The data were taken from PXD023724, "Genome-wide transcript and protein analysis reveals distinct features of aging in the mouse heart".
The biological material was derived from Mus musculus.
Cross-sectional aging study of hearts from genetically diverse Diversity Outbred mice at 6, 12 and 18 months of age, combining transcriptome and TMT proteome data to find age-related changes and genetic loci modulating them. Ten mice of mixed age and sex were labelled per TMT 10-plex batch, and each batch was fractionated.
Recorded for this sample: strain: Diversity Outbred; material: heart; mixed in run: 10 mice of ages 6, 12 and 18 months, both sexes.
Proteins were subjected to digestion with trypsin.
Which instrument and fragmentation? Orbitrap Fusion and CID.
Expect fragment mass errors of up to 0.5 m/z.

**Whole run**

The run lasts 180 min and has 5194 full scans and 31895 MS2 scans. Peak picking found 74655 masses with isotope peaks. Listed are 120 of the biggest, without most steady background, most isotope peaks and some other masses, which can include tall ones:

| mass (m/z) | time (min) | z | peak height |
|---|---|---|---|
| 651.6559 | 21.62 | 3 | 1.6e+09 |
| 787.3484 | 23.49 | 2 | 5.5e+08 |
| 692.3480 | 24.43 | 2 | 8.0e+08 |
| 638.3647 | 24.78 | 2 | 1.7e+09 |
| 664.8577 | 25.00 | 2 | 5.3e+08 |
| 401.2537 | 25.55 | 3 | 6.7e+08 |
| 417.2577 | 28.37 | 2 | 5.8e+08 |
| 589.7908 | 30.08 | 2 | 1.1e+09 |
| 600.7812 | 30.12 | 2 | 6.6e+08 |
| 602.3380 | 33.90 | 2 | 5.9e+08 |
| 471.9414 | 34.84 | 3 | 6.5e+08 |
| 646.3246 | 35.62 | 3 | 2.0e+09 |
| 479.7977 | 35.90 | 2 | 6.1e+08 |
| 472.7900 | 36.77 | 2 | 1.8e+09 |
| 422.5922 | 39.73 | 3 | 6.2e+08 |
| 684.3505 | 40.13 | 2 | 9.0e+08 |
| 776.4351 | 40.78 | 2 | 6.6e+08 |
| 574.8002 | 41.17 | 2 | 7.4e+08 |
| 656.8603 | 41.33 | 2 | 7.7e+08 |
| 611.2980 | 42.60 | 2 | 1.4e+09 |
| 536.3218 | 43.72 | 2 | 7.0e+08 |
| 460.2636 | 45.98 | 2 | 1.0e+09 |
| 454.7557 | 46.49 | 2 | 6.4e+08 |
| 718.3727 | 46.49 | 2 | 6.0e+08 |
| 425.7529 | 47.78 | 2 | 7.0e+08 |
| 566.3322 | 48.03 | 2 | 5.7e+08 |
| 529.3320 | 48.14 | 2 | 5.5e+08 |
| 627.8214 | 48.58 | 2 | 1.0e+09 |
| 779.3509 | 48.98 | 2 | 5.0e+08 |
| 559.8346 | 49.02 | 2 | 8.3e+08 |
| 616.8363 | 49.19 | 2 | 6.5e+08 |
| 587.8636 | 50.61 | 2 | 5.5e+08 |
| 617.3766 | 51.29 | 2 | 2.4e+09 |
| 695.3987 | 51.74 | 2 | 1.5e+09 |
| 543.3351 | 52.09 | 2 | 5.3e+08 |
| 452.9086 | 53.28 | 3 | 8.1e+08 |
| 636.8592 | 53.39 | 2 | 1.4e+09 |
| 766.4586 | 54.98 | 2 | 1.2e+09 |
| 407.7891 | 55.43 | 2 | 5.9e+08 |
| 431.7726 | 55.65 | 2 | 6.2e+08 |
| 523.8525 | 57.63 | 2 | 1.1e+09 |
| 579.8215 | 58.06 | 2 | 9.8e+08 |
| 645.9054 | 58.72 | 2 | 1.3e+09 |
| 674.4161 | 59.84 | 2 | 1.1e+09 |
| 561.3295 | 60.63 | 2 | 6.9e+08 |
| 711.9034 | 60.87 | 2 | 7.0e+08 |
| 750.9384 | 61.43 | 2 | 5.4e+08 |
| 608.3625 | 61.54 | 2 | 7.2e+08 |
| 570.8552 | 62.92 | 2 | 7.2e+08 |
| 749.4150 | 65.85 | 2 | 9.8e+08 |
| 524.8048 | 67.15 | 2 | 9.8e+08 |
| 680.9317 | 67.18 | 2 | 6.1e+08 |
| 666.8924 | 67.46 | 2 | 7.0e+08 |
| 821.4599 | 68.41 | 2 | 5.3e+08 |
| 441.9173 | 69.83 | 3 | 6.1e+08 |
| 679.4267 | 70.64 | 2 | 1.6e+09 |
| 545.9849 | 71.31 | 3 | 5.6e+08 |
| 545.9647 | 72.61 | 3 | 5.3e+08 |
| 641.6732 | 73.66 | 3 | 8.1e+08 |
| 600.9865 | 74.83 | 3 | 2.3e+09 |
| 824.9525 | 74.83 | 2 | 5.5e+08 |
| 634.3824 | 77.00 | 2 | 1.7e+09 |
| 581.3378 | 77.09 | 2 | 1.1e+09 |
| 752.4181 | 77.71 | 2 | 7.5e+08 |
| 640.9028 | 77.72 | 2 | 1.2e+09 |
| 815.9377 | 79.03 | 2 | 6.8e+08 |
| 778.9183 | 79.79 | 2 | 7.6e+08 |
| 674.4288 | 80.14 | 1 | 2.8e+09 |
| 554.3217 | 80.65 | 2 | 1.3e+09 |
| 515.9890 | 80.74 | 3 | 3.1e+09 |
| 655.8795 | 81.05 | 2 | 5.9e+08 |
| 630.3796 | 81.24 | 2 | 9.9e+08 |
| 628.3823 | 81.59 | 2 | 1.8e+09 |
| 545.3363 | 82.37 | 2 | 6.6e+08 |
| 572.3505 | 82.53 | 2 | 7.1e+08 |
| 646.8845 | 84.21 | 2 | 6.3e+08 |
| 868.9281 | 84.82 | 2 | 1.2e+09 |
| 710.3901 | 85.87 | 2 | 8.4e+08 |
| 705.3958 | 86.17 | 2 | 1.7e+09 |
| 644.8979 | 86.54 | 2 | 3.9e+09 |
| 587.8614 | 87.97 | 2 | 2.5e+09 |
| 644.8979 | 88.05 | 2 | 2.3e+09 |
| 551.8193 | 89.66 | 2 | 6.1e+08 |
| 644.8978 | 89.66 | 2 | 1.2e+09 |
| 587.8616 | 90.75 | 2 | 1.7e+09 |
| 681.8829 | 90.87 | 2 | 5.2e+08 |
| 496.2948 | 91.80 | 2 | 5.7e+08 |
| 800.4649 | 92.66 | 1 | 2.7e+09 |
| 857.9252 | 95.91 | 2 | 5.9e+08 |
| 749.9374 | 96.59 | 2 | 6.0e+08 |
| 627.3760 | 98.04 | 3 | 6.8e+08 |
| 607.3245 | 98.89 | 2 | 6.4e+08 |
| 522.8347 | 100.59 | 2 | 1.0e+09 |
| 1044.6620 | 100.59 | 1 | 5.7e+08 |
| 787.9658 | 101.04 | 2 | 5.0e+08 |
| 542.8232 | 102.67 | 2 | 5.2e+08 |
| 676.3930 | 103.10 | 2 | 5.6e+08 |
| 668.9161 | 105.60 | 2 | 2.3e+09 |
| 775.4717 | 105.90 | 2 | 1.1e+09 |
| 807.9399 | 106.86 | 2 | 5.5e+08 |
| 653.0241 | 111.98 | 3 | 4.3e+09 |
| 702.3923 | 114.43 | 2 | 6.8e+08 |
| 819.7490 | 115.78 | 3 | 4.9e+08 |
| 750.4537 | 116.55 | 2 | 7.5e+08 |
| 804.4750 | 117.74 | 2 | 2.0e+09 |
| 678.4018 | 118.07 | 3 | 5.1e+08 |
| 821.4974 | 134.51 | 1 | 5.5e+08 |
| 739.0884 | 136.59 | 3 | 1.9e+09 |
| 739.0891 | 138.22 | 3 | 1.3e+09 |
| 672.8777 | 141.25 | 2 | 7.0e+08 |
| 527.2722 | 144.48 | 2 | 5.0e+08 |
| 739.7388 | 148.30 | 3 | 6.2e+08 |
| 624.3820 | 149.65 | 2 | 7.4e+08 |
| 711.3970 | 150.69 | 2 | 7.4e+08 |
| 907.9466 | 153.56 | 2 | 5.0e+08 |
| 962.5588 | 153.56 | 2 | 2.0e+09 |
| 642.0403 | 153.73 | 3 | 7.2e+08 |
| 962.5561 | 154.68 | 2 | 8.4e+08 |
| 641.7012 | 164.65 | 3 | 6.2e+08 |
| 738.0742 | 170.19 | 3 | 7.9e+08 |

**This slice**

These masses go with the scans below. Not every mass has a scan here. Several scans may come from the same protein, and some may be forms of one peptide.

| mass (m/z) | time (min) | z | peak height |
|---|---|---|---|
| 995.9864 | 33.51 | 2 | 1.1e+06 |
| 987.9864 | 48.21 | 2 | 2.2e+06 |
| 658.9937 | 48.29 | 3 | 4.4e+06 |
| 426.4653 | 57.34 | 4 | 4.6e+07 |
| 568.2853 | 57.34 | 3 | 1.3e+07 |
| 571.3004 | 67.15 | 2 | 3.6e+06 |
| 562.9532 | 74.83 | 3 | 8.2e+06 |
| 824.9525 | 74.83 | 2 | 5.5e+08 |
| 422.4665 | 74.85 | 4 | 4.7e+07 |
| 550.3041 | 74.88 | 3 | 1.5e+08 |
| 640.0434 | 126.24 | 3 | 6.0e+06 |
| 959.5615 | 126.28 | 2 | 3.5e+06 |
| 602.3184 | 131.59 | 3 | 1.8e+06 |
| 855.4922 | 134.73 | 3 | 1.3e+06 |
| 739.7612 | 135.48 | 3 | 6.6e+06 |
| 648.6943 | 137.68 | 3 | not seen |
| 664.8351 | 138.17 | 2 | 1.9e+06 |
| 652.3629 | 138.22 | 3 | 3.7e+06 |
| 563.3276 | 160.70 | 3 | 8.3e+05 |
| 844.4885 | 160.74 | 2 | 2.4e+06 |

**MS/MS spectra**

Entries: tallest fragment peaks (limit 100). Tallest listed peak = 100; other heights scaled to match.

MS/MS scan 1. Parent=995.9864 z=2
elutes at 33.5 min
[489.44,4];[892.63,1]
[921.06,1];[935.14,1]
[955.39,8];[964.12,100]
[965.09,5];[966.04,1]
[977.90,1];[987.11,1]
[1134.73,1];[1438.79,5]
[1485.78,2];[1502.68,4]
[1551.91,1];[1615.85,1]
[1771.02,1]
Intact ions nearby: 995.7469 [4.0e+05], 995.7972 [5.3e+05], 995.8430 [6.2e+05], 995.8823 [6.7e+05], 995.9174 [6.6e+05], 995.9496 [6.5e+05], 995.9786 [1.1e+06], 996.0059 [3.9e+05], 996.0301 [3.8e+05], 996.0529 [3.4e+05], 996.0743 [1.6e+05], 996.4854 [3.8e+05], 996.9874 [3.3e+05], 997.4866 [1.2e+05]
Candidate: (+229.16)-M(+15.99)ETSYNQC(+57.02)QDLK(+229.16) (0.90)
Protein: CAP-Gly domain-containing linker protein 1 (Clip1, Q922J3)
Fragment annotation:
489.44 → y2+
892.63 → y5+
1502.68 → b10+
1615.85 → b11+

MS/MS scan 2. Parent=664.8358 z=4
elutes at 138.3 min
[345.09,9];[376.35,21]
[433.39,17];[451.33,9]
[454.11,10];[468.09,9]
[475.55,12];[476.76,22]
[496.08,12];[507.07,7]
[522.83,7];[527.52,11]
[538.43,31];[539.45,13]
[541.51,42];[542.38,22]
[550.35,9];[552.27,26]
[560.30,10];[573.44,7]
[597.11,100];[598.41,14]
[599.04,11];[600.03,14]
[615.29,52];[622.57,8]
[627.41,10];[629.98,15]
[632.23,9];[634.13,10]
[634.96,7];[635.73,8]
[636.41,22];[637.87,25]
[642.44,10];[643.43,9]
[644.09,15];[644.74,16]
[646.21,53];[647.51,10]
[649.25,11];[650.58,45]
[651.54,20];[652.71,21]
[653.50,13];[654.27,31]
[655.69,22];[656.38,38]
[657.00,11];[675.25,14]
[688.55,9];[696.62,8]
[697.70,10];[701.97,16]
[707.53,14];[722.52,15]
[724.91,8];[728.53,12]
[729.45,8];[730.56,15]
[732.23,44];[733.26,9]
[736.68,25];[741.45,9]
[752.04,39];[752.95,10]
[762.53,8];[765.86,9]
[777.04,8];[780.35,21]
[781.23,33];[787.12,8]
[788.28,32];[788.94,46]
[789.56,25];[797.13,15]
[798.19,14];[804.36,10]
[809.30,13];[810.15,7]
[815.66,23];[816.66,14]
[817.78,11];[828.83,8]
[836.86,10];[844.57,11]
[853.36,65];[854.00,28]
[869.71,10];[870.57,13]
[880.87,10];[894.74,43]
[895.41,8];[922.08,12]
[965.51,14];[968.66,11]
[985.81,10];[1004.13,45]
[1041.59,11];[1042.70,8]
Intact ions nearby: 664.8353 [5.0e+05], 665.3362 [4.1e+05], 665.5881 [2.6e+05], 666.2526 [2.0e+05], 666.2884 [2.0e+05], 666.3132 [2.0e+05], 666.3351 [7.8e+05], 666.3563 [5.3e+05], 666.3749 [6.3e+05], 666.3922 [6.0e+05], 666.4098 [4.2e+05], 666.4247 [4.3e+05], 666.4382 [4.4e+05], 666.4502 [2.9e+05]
Candidate: (+229.16)-DQSPASHEIATNLGDFAISLYR, carrying a sodium ion in place of a proton (+21.982 Da) at an undetermined site (0.90)
Protein: Alpha-1-antitrypsin 1-1 (Serpina1a, P07758) (or a close relative)
Fragment annotation:
345.09 → b1+
451.33 → y3+
538.43 → y4+
539.45 → y4+ 13C
560.30 → b3+
722.52 → y6+
752.04 → b12++
853.36 → y15++
894.74 → b15++
1041.59 → y9+
1042.70 → y9+ 13C

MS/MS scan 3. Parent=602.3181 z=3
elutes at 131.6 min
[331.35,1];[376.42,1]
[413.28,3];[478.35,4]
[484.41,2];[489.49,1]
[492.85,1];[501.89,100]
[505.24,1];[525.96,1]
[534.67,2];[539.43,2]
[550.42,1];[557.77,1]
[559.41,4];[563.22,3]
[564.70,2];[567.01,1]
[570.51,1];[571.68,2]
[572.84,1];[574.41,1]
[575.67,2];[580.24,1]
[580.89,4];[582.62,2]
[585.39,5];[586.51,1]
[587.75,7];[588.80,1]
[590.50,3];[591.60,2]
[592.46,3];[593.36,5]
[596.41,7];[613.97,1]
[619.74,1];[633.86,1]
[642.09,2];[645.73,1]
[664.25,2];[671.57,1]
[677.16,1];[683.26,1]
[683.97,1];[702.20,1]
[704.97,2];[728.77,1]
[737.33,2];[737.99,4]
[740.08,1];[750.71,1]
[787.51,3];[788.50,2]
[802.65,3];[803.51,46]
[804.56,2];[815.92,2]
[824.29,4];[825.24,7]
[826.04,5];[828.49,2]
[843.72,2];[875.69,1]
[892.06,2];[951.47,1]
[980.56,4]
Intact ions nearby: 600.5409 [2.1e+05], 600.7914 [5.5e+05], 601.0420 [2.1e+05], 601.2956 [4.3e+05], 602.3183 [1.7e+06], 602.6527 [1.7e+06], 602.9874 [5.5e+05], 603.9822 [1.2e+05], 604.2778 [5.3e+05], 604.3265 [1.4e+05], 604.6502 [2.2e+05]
Candidate: (+229.16)-TFPLDVGSVVGYSGR + a sodium ion in place of a proton (+21.982 Da) (site open) (0.40)
Protein: Prolyl endopeptidase (Prep, Q9QUR6), if the peptide is right
Fragment annotation:
478.35 → b2+
559.41 → y11++
737.99 → y14++
787.51 → b13++
815.92 → b14++
980.56 → y10+

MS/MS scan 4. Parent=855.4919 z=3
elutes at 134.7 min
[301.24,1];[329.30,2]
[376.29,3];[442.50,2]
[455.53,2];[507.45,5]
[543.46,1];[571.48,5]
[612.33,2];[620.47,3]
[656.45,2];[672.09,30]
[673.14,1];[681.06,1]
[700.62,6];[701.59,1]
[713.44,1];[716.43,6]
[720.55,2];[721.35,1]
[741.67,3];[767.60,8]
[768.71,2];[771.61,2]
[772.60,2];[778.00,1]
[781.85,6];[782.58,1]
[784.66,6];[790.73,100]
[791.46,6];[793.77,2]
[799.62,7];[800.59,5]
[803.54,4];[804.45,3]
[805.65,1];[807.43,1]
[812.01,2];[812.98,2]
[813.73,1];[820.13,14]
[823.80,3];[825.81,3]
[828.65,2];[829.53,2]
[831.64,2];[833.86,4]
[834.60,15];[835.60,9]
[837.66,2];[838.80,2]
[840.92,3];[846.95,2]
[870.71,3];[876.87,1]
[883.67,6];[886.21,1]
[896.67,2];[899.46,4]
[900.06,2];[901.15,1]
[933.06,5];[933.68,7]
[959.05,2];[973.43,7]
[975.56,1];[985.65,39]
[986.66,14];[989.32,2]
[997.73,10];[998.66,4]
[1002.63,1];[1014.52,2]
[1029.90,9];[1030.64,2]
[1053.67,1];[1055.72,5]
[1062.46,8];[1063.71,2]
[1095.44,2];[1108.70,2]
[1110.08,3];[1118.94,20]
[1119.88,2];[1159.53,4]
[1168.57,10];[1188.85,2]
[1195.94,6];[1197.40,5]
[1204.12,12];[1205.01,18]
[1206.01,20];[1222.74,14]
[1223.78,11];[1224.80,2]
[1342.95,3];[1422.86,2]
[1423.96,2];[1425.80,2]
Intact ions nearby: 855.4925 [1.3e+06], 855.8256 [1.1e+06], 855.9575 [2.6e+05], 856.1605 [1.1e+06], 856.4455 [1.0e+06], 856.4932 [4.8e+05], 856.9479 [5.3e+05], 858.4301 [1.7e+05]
Candidate: (+229.16)-VLEEVADK(+229.16)PQTEFLMK(+229.16) (0.99)
Protein: Tripartite motif-containing protein 72 (Trim72, Q1XH17)
Fragment annotation:
329.30 → b1+
442.50 → b2+
507.45 → y2+
571.48 → b3+
620.47 → y3+
672.09 → b8++
700.62 → b4+
701.59 → b4+ 13C
767.60 → y4+
768.71 → y4+ 13C
784.66 → b10++
790.73 → y9++
799.62 → b5+
870.71 → b6+
883.67 → y11++
896.67 → y5+
933.06 → y12++
985.65 → b7+
986.66 → b7+ 13C
997.73 → y6+ or y13++
1029.90 → b14++
1095.44 → b15++
1108.70 → y7-NH3+
1118.94 → y15++
1222.74 → y8+
1223.78 → y8+ 13C
1342.95 → b8+

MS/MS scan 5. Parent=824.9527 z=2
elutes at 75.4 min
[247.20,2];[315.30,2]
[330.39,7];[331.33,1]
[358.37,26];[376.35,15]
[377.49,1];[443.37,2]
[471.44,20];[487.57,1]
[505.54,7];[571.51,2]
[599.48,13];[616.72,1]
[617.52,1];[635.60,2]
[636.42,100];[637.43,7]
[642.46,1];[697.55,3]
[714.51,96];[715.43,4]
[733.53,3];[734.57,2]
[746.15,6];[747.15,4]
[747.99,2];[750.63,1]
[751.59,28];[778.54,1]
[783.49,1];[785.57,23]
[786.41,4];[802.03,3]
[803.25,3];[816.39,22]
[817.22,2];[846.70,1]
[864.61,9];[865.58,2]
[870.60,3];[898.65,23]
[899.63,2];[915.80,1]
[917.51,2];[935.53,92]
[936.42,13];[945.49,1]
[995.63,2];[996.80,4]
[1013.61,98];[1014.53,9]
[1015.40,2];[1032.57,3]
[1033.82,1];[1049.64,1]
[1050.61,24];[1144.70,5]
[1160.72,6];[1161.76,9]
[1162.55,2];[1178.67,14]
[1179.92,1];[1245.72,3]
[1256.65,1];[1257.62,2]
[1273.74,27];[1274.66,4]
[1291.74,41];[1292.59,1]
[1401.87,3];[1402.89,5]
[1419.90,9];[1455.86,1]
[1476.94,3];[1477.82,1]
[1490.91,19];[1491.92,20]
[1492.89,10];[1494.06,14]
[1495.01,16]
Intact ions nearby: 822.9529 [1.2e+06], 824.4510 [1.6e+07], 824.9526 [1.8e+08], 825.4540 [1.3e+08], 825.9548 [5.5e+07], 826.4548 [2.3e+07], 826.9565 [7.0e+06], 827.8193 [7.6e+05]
Candidate: (+229.16)-QIQDAIDMEK(+229.16) (0.99)
Protein: ATP synthase peripheral stalk subunit b, mitochondrial (Atp5pb, Q9CQQ7)
Fragment annotation:
330.39 → a1+
358.37 → b1+
376.35 → y1+
377.49 → y1+ 13C
443.37 → a2+
471.44 → b2+
505.54 → y2+
571.51 → a3+
599.48 → b3+
636.42 → y3+
637.43 → y3+ 13C
697.55 → b4-NH3+
714.51 → b4+
715.43 → b4+ 13C
733.53 → y4-H2O+
751.59 → y4+
785.57 → b5+
786.41 → b5+ 13C
864.61 → y5+
865.58 → y5+ 13C
870.60 → a6+
898.65 → b6+
899.63 → b6+ 13C
917.51 → y6-H2O+
935.53 → y6+
936.42 → y6+ 13C
995.63 → b7-H2O+
1013.61 → b7+
1014.53 → b7+ 13C
1032.57 → y7-H2O+
1050.61 → y7+
1144.70 → b8+
1160.72 → y8-H2O+
1161.76 → y8-NH3+
1178.67 → y8+
1245.72 → a9+
1273.74 → b9+
1291.74 → y9+
1292.59 → y9+ 13C

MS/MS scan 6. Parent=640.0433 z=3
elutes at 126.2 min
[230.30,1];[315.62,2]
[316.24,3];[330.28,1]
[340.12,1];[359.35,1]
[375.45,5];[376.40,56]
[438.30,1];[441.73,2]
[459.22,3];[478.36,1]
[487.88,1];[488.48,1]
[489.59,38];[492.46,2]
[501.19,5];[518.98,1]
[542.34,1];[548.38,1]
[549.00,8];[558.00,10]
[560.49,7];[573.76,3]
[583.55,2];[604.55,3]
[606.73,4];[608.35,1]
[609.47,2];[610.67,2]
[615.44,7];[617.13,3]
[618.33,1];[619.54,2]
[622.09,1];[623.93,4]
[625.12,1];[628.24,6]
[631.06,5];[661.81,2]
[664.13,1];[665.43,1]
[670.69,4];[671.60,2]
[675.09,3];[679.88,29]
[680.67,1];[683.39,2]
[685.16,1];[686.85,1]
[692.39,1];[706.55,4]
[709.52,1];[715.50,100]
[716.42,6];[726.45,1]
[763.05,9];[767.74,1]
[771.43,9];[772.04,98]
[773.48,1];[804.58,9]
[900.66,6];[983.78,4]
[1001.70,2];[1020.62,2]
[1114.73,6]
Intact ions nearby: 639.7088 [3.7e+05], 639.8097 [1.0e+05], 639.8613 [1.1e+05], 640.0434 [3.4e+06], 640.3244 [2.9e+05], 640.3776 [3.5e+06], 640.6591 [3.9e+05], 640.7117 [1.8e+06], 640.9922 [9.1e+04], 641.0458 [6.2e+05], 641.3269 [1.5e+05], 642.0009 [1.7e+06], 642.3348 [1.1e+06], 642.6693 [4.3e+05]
Candidate: (+229.16)-VVLETETLDEAIK(+229.16) (0.99)
Protein: Methylmalonate-semialdehyde/malonate-semialdehyde dehydrogenase [acylating], mitochondrial (Aldh6a1, Q9EQ20)
Fragment annotation:
376.40 → y1+
489.59 → y2+
492.46 → b7-H2O++
549.00 → b8-H2O++
558.00 → b8++
560.49 → y3+
615.44 → b9++
670.69 → b4+
679.88 → b10++
706.55 → b11-H2O++
715.50 → b11++
763.05 → b12-H2O++
772.04 → b12++
804.58 → y5+
900.66 → b6+
1001.70 → b7+
1114.73 → b8+

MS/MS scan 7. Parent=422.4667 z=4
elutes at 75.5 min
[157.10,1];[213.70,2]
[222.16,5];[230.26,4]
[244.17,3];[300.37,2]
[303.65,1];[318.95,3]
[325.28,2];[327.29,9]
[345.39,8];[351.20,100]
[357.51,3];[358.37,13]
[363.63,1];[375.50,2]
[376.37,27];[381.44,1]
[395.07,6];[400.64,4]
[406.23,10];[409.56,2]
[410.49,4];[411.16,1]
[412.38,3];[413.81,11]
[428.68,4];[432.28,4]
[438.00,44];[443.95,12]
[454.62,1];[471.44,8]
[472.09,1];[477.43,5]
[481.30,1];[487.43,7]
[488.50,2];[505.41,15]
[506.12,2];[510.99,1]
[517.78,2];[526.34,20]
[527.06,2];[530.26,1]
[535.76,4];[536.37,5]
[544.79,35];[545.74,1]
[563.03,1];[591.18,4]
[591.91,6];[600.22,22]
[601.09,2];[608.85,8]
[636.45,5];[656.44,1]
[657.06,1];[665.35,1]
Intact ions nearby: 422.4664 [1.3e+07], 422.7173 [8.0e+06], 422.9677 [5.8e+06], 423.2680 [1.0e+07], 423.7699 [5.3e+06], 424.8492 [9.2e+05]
Compared with scan 5, this peptide measures about 37.95 Da heavier. Recurring here: that scan's b2+, y1+, y2+ and y3+.
Candidate: (+229.16)-QIQDAIDMEK(+229.16) and a calcium ion in place of two protons (+37.947 Da), position not fixed by the fragments (0.90)
Protein: ATP synthase peripheral stalk subunit b, mitochondrial (Atp5pb, Q9CQQ7)
Fragment annotation:
358.37 → b1+ or y1-H2O+
376.37 → y1+
471.44 → b2+
505.41 → y2+
526.34 → b7++
544.79 → y7++
591.91 → b8++
608.85 → y8++
636.45 → y3+

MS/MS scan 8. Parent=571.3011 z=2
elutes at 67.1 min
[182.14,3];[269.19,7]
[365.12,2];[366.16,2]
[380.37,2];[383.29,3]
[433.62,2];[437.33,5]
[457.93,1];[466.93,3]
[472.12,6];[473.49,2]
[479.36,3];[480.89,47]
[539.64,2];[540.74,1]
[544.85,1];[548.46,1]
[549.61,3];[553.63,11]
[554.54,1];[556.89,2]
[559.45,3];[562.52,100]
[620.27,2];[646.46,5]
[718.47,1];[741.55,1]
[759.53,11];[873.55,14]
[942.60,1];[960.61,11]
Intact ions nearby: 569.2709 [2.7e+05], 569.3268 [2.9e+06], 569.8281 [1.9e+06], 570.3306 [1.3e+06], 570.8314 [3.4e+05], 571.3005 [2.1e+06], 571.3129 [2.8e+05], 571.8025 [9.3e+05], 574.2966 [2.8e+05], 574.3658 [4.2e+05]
Candidate: (+229.16)-ELSSLNSY (0.99)
Protein: Tripartite motif-containing protein 72 (Trim72, Q1XH17)
Fragment annotation:
182.14 → y1+
269.19 → y2+
365.12 → y3-H2O+
366.16 → y3-NH3+
383.29 → y3+
479.36 → y4-NH3+
559.45 → b3+
562.52 → precursor-H2O++
646.46 → b4+
741.55 → b5-H2O+
759.53 → b5+
873.55 → b6+
942.60 → b7-H2O+
960.61 → b7+

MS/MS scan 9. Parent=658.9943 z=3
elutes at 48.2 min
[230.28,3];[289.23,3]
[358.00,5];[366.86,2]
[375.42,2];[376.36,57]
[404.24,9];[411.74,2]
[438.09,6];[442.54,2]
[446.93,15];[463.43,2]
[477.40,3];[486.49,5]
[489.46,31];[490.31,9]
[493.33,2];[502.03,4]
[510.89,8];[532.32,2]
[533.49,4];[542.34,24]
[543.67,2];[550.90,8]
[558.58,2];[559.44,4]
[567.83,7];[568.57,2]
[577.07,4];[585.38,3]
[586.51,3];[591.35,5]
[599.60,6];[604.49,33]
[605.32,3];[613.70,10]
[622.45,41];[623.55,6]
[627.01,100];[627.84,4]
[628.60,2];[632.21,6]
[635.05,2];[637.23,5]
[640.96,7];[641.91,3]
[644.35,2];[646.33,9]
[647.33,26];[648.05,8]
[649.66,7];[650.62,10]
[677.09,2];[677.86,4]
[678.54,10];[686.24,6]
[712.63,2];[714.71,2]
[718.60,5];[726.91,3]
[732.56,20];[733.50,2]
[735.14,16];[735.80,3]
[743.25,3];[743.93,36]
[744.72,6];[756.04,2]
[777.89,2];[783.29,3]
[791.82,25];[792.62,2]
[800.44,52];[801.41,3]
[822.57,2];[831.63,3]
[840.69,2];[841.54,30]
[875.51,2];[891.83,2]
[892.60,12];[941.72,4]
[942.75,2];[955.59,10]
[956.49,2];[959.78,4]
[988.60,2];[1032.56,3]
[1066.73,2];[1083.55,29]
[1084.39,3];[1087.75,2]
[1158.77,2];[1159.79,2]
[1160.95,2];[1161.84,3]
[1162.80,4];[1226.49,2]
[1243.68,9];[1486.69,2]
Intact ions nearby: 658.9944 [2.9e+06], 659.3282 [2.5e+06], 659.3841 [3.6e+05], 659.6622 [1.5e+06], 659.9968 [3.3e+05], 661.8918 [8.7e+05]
Relative to scan 1, the neutral mass is about 16.00 Da lighter. Shared peaks include scan 1's y2+ and y5+. Moved by the same mass: that scan's b10+ to 1486.69.
Candidate: (+229.16)-METSYNQC(+57.02)QDLK(+229.16) (0.99)
Protein: CAP-Gly domain-containing linker protein 1 (Clip1, Q922J3)
Fragment annotation:
376.36 → y1+
446.93 → y5++
489.46 → y2+
510.89 → y6++
542.34 → b7++
567.83 → y7++
586.51 → y3-H2O+
591.35 → b3+
604.49 → y3+
605.32 → y3+ 13C
613.70 → b8-H2O++
622.45 → b8++
649.66 → y8++
678.54 → b4+
732.56 → y4+
733.50 → y4+ 13C
735.14 → b10-H2O++ or y10-NH3++
791.82 → b11-H2O++ or b11-NH3++
800.44 → b11++
841.54 → b5+
892.60 → y5+
955.59 → b6+
956.49 → b6+ 13C
1083.55 → b7+
1084.39 → b7+ 13C
1243.68 → b8+
1486.69 → b10+

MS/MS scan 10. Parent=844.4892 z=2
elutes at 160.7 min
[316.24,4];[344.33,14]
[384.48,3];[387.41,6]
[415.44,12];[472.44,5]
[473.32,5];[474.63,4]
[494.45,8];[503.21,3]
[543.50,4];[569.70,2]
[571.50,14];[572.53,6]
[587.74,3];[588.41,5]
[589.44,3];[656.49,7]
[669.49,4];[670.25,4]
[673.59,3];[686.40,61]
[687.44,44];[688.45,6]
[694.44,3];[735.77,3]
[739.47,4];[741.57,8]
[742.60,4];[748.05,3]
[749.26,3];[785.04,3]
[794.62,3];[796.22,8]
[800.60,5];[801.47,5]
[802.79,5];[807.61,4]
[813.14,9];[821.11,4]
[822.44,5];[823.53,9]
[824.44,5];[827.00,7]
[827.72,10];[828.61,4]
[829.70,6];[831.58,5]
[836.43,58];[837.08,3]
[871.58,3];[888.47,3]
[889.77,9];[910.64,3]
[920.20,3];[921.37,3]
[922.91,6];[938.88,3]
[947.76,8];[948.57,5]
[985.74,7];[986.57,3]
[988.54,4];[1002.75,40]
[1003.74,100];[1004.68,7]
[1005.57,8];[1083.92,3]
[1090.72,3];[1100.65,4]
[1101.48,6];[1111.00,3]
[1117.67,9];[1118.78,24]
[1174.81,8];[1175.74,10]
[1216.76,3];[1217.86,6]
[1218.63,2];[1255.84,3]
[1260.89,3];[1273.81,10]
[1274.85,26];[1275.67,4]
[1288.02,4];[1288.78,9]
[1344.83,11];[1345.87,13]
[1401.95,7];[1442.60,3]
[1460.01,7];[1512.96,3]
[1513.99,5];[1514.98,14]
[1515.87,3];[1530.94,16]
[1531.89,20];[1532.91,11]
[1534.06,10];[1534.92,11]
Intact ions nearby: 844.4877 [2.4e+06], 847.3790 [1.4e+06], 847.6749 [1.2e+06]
Candidate: (+229.16)-NAGVDNFGLGLLLR (0.99)
Protein: Succinyl-CoA:3-ketoacid coenzyme A transferase 1, mitochondrial (Oxct1, Q9D0K2)
Fragment annotation:
316.24 → a1+
344.33 → b1+
387.41 → a2+
415.44 → b2+
472.44 → b3+
543.50 → a4+
571.50 → y5+ or b4+
669.49 → b5-NH3+
686.40 → b5+
741.57 → y7+
742.60 → y7+ 13C
800.60 → b6+
836.43 → precursor-NH3++
985.74 → y9-NH3+
1002.75 → y9+
1117.67 → b9+ or y10+
1174.81 → b10+
1216.76 → y11+
1255.84 → y12-H2O+
1273.81 → y12+
1344.83 → y13+
1513.99 → b13+

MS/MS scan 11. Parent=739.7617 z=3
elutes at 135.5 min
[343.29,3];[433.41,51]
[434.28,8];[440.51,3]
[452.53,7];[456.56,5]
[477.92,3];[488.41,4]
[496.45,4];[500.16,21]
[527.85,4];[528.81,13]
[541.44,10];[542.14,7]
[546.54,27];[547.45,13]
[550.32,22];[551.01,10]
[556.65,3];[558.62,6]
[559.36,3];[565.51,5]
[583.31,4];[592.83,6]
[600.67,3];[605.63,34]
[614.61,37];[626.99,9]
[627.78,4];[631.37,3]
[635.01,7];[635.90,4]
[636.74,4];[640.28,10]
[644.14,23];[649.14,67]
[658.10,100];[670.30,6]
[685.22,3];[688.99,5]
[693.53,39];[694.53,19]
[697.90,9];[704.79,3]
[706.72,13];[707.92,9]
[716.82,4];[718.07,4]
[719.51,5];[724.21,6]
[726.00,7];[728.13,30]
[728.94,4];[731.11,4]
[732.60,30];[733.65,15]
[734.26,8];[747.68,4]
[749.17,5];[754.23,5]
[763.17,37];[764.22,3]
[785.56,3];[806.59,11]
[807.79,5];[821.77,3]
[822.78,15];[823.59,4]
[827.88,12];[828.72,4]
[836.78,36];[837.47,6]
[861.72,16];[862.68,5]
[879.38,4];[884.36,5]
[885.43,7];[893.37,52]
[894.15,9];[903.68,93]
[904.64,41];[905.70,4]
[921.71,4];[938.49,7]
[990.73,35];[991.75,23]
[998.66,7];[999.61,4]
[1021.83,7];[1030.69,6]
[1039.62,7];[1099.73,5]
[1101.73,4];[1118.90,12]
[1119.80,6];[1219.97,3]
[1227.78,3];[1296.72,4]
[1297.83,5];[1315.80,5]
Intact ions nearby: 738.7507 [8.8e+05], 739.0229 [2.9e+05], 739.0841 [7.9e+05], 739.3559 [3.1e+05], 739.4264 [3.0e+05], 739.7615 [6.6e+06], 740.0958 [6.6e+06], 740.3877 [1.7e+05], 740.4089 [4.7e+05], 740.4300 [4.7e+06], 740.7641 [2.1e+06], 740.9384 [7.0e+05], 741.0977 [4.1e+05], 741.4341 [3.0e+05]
Candidate: (+229.16)-IIFEEHTQSPIFLGK(+229.16) (0.99)
Protein: Alpha-1-antitrypsin 1-1 (Serpina1a, P07758)
Fragment annotation:
343.29 → b1+
433.41 → y2+
434.28 → y2+ 13C
456.56 → b2+
500.16 → b6++
541.44 → b7-H2O++
546.54 → y3+
547.45 → y3+ 13C
550.32 → b7++
605.63 → b8-H2O++
614.61 → b8++
649.14 → b9-H2O++
658.10 → b9++
693.53 → y4+
694.53 → y4+ 13C
706.72 → b10++
732.60 → b4+
733.65 → b4+ 13C
763.17 → b11++
806.59 → y5+
836.78 → b12++
861.72 → b5+
862.68 → b5+ 13C
893.37 → b13++
903.68 → y6+
904.64 → y6+ 13C
921.71 → b14++
990.73 → y7+
991.75 → y7+ 13C
998.66 → b6+
999.61 → b6+ 13C
1099.73 → b7+
1118.90 → y8+
1119.80 → y8+ 13C
1219.97 → y9+
1227.78 → b8+

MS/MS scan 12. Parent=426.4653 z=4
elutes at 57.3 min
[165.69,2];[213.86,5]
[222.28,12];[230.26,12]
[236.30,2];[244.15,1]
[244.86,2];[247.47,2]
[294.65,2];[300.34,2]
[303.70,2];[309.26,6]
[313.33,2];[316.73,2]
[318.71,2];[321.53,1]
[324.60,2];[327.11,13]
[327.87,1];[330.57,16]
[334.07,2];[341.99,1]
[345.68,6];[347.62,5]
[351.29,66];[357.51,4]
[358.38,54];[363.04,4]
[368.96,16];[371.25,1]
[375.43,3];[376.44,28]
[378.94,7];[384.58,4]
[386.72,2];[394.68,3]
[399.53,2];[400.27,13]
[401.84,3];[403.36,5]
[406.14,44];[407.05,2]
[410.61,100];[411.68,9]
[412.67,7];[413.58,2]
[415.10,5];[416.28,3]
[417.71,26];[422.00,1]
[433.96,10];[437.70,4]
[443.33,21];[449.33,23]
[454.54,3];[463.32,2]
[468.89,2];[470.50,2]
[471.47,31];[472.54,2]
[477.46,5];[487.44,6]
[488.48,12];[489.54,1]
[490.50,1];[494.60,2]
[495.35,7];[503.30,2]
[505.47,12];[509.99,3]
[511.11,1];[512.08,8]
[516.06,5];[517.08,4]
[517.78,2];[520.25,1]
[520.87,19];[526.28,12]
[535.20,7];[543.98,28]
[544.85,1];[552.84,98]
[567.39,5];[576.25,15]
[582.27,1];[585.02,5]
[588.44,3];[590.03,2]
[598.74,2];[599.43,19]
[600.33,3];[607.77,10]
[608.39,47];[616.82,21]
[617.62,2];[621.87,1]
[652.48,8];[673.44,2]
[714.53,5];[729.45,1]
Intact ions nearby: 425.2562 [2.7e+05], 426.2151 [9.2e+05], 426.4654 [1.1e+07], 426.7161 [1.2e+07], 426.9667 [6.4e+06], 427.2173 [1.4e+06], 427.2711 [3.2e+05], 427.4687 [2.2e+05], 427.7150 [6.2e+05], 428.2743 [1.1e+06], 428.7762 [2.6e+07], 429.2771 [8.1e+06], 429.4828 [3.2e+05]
Compared with scan 7, this peptide measures about 15.99 Da heavier. Recurring here: that scan's b2+, b7++, y1+ and y2+. Moved by the same mass, divided by the ion's charge: that scan's y3+ to 652.48, y7++ to 552.84, y8++ to 616.82.
Candidate: (+229.16)-QIQDAIDM(+15.99)EK(+229.16) and a calcium ion in place of two protons (+37.947 Da), position not fixed by the fragments (0.90)
Protein: ATP synthase peripheral stalk subunit b, mitochondrial (Atp5pb, Q9CQQ7)
Fragment annotation:
358.38 → b1+
376.44 → y1+
471.47 → b2+
472.54 → b2+ 13C
487.44 → y2-H2O+
495.35 → y6++
505.47 → y2+
526.28 → b7++
543.98 → y7-H2O++
552.84 → y7++
599.43 → b3+
600.33 → b3+ 13C
616.82 → y8++
652.48 → y3+
673.44 → y9++
714.53 → b4+

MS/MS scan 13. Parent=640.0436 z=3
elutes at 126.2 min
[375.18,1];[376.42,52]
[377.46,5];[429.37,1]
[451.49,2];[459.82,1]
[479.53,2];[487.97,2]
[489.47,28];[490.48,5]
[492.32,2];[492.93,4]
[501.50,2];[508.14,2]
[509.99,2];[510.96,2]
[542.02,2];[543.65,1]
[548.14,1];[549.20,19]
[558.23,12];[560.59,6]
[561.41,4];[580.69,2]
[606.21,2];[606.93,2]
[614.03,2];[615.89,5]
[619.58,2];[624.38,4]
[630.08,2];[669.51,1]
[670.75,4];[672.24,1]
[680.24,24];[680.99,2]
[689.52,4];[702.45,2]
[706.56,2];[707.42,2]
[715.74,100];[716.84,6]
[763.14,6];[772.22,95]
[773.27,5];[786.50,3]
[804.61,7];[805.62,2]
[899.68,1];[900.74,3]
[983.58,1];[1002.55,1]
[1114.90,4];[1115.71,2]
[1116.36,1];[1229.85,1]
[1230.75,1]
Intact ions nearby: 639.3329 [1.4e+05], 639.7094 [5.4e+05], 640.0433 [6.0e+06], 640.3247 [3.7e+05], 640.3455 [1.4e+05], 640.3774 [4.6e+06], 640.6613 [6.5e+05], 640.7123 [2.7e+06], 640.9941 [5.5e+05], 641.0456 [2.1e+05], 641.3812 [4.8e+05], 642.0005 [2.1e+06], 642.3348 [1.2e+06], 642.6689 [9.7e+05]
The same precursor as scan 6 and at about the same time. Recurring here: that scan's b8++, b10++, b11++, b12++, y1+, y2+, y3+ and y5+.
Candidate: (+229.16)-VVLETETLDEAIK(+229.16) (0.99)
Protein: Methylmalonate-semialdehyde/malonate-semialdehyde dehydrogenase [acylating], mitochondrial (Aldh6a1, Q9EQ20)
Fragment annotation:
376.42 → y1+
377.46 → y1+ 13C
489.47 → y2+
490.48 → y2+ 13C
509.99 → y7++
549.20 → b8-H2O++
558.23 → b8++
560.59 → y3+
670.75 → b4+
680.24 → b10++
706.56 → b11-H2O++
715.74 → b11++
763.14 → b12-H2O++
772.22 → b12++
804.61 → y5+
805.62 → y5+ 13C
900.74 → b6+
1114.90 → b8+
1115.71 → b8+ 13C

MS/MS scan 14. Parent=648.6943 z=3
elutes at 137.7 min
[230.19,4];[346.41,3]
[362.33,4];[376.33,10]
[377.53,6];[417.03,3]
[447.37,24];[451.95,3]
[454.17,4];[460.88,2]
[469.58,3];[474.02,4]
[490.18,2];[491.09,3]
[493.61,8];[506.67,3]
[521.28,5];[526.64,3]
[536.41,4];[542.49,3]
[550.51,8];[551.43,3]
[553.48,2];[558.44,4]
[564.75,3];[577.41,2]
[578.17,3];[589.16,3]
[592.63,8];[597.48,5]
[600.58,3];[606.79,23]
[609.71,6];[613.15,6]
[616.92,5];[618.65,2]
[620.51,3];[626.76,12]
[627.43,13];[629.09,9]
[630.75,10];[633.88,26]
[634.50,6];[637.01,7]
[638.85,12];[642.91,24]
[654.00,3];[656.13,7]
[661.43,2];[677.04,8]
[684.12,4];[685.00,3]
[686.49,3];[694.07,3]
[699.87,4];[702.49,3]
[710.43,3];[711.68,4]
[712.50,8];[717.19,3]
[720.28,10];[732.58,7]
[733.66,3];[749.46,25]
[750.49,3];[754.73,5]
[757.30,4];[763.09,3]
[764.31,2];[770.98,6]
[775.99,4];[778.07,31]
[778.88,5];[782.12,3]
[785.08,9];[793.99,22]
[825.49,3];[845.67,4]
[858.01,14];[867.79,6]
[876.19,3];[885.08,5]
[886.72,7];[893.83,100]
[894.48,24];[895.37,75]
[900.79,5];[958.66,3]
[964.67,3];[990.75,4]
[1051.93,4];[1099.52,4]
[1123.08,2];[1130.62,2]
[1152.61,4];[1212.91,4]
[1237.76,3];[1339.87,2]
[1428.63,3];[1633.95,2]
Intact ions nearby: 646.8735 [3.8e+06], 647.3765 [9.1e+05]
Candidate: (+229.16)-C(+57.02)MALSTAILVGEAK(+229.16) with a sodium ion in place of a proton (+21.982 Da) (unlocalised) (0.90)
Protein: Methylmalonate-semialdehyde/malonate-semialdehyde dehydrogenase [acylating], mitochondrial (Aldh6a1, Q9EQ20)
Fragment annotation:
362.33 → a1+
376.33 → y1+
447.37 → y2+
491.09 → y7++
521.28 → b2+
526.64 → y8++
620.51 → y10++
642.91 → precursor-H2O+++
677.04 → y11++
749.46 → b12++
754.73 → y5+
778.07 → y13++
785.08 → b13++
867.79 → y6+
893.83 → b6+
964.67 → b7+
1051.93 → y8+

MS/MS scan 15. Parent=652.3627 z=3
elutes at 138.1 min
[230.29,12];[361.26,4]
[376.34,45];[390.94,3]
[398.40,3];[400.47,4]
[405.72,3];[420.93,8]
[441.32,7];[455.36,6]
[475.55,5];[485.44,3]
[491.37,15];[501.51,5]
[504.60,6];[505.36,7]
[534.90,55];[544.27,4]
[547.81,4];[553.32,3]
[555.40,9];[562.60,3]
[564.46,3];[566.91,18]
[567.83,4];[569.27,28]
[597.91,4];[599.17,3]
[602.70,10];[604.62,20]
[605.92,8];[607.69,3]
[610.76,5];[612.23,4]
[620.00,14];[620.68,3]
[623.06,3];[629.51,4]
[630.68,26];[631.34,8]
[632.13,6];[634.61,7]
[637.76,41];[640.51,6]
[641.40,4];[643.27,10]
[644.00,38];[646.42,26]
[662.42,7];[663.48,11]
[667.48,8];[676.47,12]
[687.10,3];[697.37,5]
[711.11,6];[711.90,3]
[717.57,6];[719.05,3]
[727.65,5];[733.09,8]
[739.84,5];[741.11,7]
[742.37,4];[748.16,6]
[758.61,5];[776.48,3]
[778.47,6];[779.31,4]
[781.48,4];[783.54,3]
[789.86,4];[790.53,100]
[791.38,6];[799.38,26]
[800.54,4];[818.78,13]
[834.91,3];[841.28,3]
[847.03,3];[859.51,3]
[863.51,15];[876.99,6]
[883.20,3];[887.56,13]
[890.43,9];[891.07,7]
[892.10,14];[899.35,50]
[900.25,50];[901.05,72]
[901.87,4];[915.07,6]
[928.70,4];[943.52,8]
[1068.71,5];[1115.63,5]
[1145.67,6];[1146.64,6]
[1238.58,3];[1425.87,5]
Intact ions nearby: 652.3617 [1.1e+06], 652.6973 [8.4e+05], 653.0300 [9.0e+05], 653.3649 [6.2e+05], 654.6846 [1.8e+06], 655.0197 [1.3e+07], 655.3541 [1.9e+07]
Candidate: (+229.16)-GLTEQEVETILDK(+229.16) with a sodium ion in place of a proton (+21.982 Da); the site is not settled (0.90)
Protein: Cullin-3 (Cul3, Q9JLV5)
Fragment annotation:
376.34 → y1+
400.47 → b2+
491.37 → y2+
501.51 → b3+
534.90 → y7++
569.27 → b8++
604.62 → y3+
620.00 → b9++
630.68 → b4+
663.48 → y9++
667.48 → b10-H2O++
676.47 → b10++
717.57 → y4+
733.09 → b11++
758.61 → b5+
790.53 → b12++
818.78 → y5+
887.56 → b6+
1068.71 → y7+

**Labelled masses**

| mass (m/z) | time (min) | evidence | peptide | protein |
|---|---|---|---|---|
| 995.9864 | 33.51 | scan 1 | (+229.16)-M(+15.99)ETSYNQC(+57.02)QDLK(+229.16) | Clip1 |
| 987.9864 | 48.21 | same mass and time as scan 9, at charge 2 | (+229.16)-METSYNQC(+57.02)QDLK(+229.16) | Clip1 |
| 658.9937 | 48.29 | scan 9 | (+229.16)-METSYNQC(+57.02)QDLK(+229.16) | Clip1 |
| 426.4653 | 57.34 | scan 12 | (+229.16)-QIQDAIDM(+15.99)EK(+229.16) + a calcium ion in place of two protons (+37.947 Da) (site open) | Atp5pb |
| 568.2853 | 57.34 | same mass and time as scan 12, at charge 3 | (+229.16)-QIQDAIDM(+15.99)EK(+229.16) plus a calcium ion in place of two protons (+37.947 Da), site not determined | Atp5pb |
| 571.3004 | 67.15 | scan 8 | (+229.16)-ELSSLNSY | Trim72 |
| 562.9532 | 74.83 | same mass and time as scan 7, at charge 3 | (+229.16)-QIQDAIDMEK(+229.16), carrying a calcium ion in place of two protons (+37.947 Da) at an undetermined site | Atp5pb |
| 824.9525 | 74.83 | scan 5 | (+229.16)-QIQDAIDMEK(+229.16) | Atp5pb |
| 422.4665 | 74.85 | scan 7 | (+229.16)-QIQDAIDMEK(+229.16) with a calcium ion in place of two protons (+37.947 Da) (unlocalised) | Atp5pb |
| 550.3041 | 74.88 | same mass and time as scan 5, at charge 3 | (+229.16)-QIQDAIDMEK(+229.16) | Atp5pb |
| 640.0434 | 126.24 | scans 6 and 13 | (+229.16)-VVLETETLDEAIK(+229.16) | Aldh6a1 |
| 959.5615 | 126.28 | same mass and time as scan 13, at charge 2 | (+229.16)-VVLETETLDEAIK(+229.16) | Aldh6a1 |
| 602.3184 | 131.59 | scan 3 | (+229.16)-TFPLDVGSVVGYSGR plus a sodium ion in place of a proton (+21.982 Da), site not determined (only a guess) | Prep, if the peptide is right |
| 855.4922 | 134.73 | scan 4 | (+229.16)-VLEEVADK(+229.16)PQTEFLMK(+229.16) | Trim72 |
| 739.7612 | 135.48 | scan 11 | (+229.16)-IIFEEHTQSPIFLGK(+229.16) | Serpina1a |
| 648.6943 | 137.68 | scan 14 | (+229.16)-C(+57.02)MALSTAILVGEAK(+229.16) with a sodium ion in place of a proton (+21.982 Da); the site is not settled | Aldh6a1 |
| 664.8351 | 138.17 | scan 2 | (+229.16)-DQSPASHEIATNLGDFAISLYR and a sodium ion in place of a proton (+21.982 Da), position not fixed by the fragments | Serpina1a (or a close relative) |
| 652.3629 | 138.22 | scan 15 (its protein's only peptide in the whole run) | (+229.16)-GLTEQEVETILDK(+229.16) and a sodium ion in place of a proton (+21.982 Da), position not fixed by the fragments | Cul3 (rests on one peptide) |
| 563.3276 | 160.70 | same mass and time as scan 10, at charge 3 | (+229.16)-NAGVDNFGLGLLLR | Oxct1 |
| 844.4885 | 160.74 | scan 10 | (+229.16)-NAGVDNFGLGLLLR | Oxct1 |

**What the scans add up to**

- Scans 2 and 11: 2 peptides of Alpha-1-antitrypsin 1-1 (Serpina1a, P07758). These scans cover residues 36-57 and 392-406 of its 413 residues. 1 of the peptides could also come from a close relative.
- Scans 4 and 8: 2 peptides of Tripartite motif-containing protein 72 (Trim72, Q1XH17). These scans cover residues 208-215 and 225-240 of its 477 residues.
- Scans 6, 13 and 14: 2 peptides of Methylmalonate-semialdehyde/malonate-semialdehyde dehydrogenase [acylating], mitochondrial (Aldh6a1, Q9EQ20). These scans cover residues 317-330 and 424-436 of its 535 residues.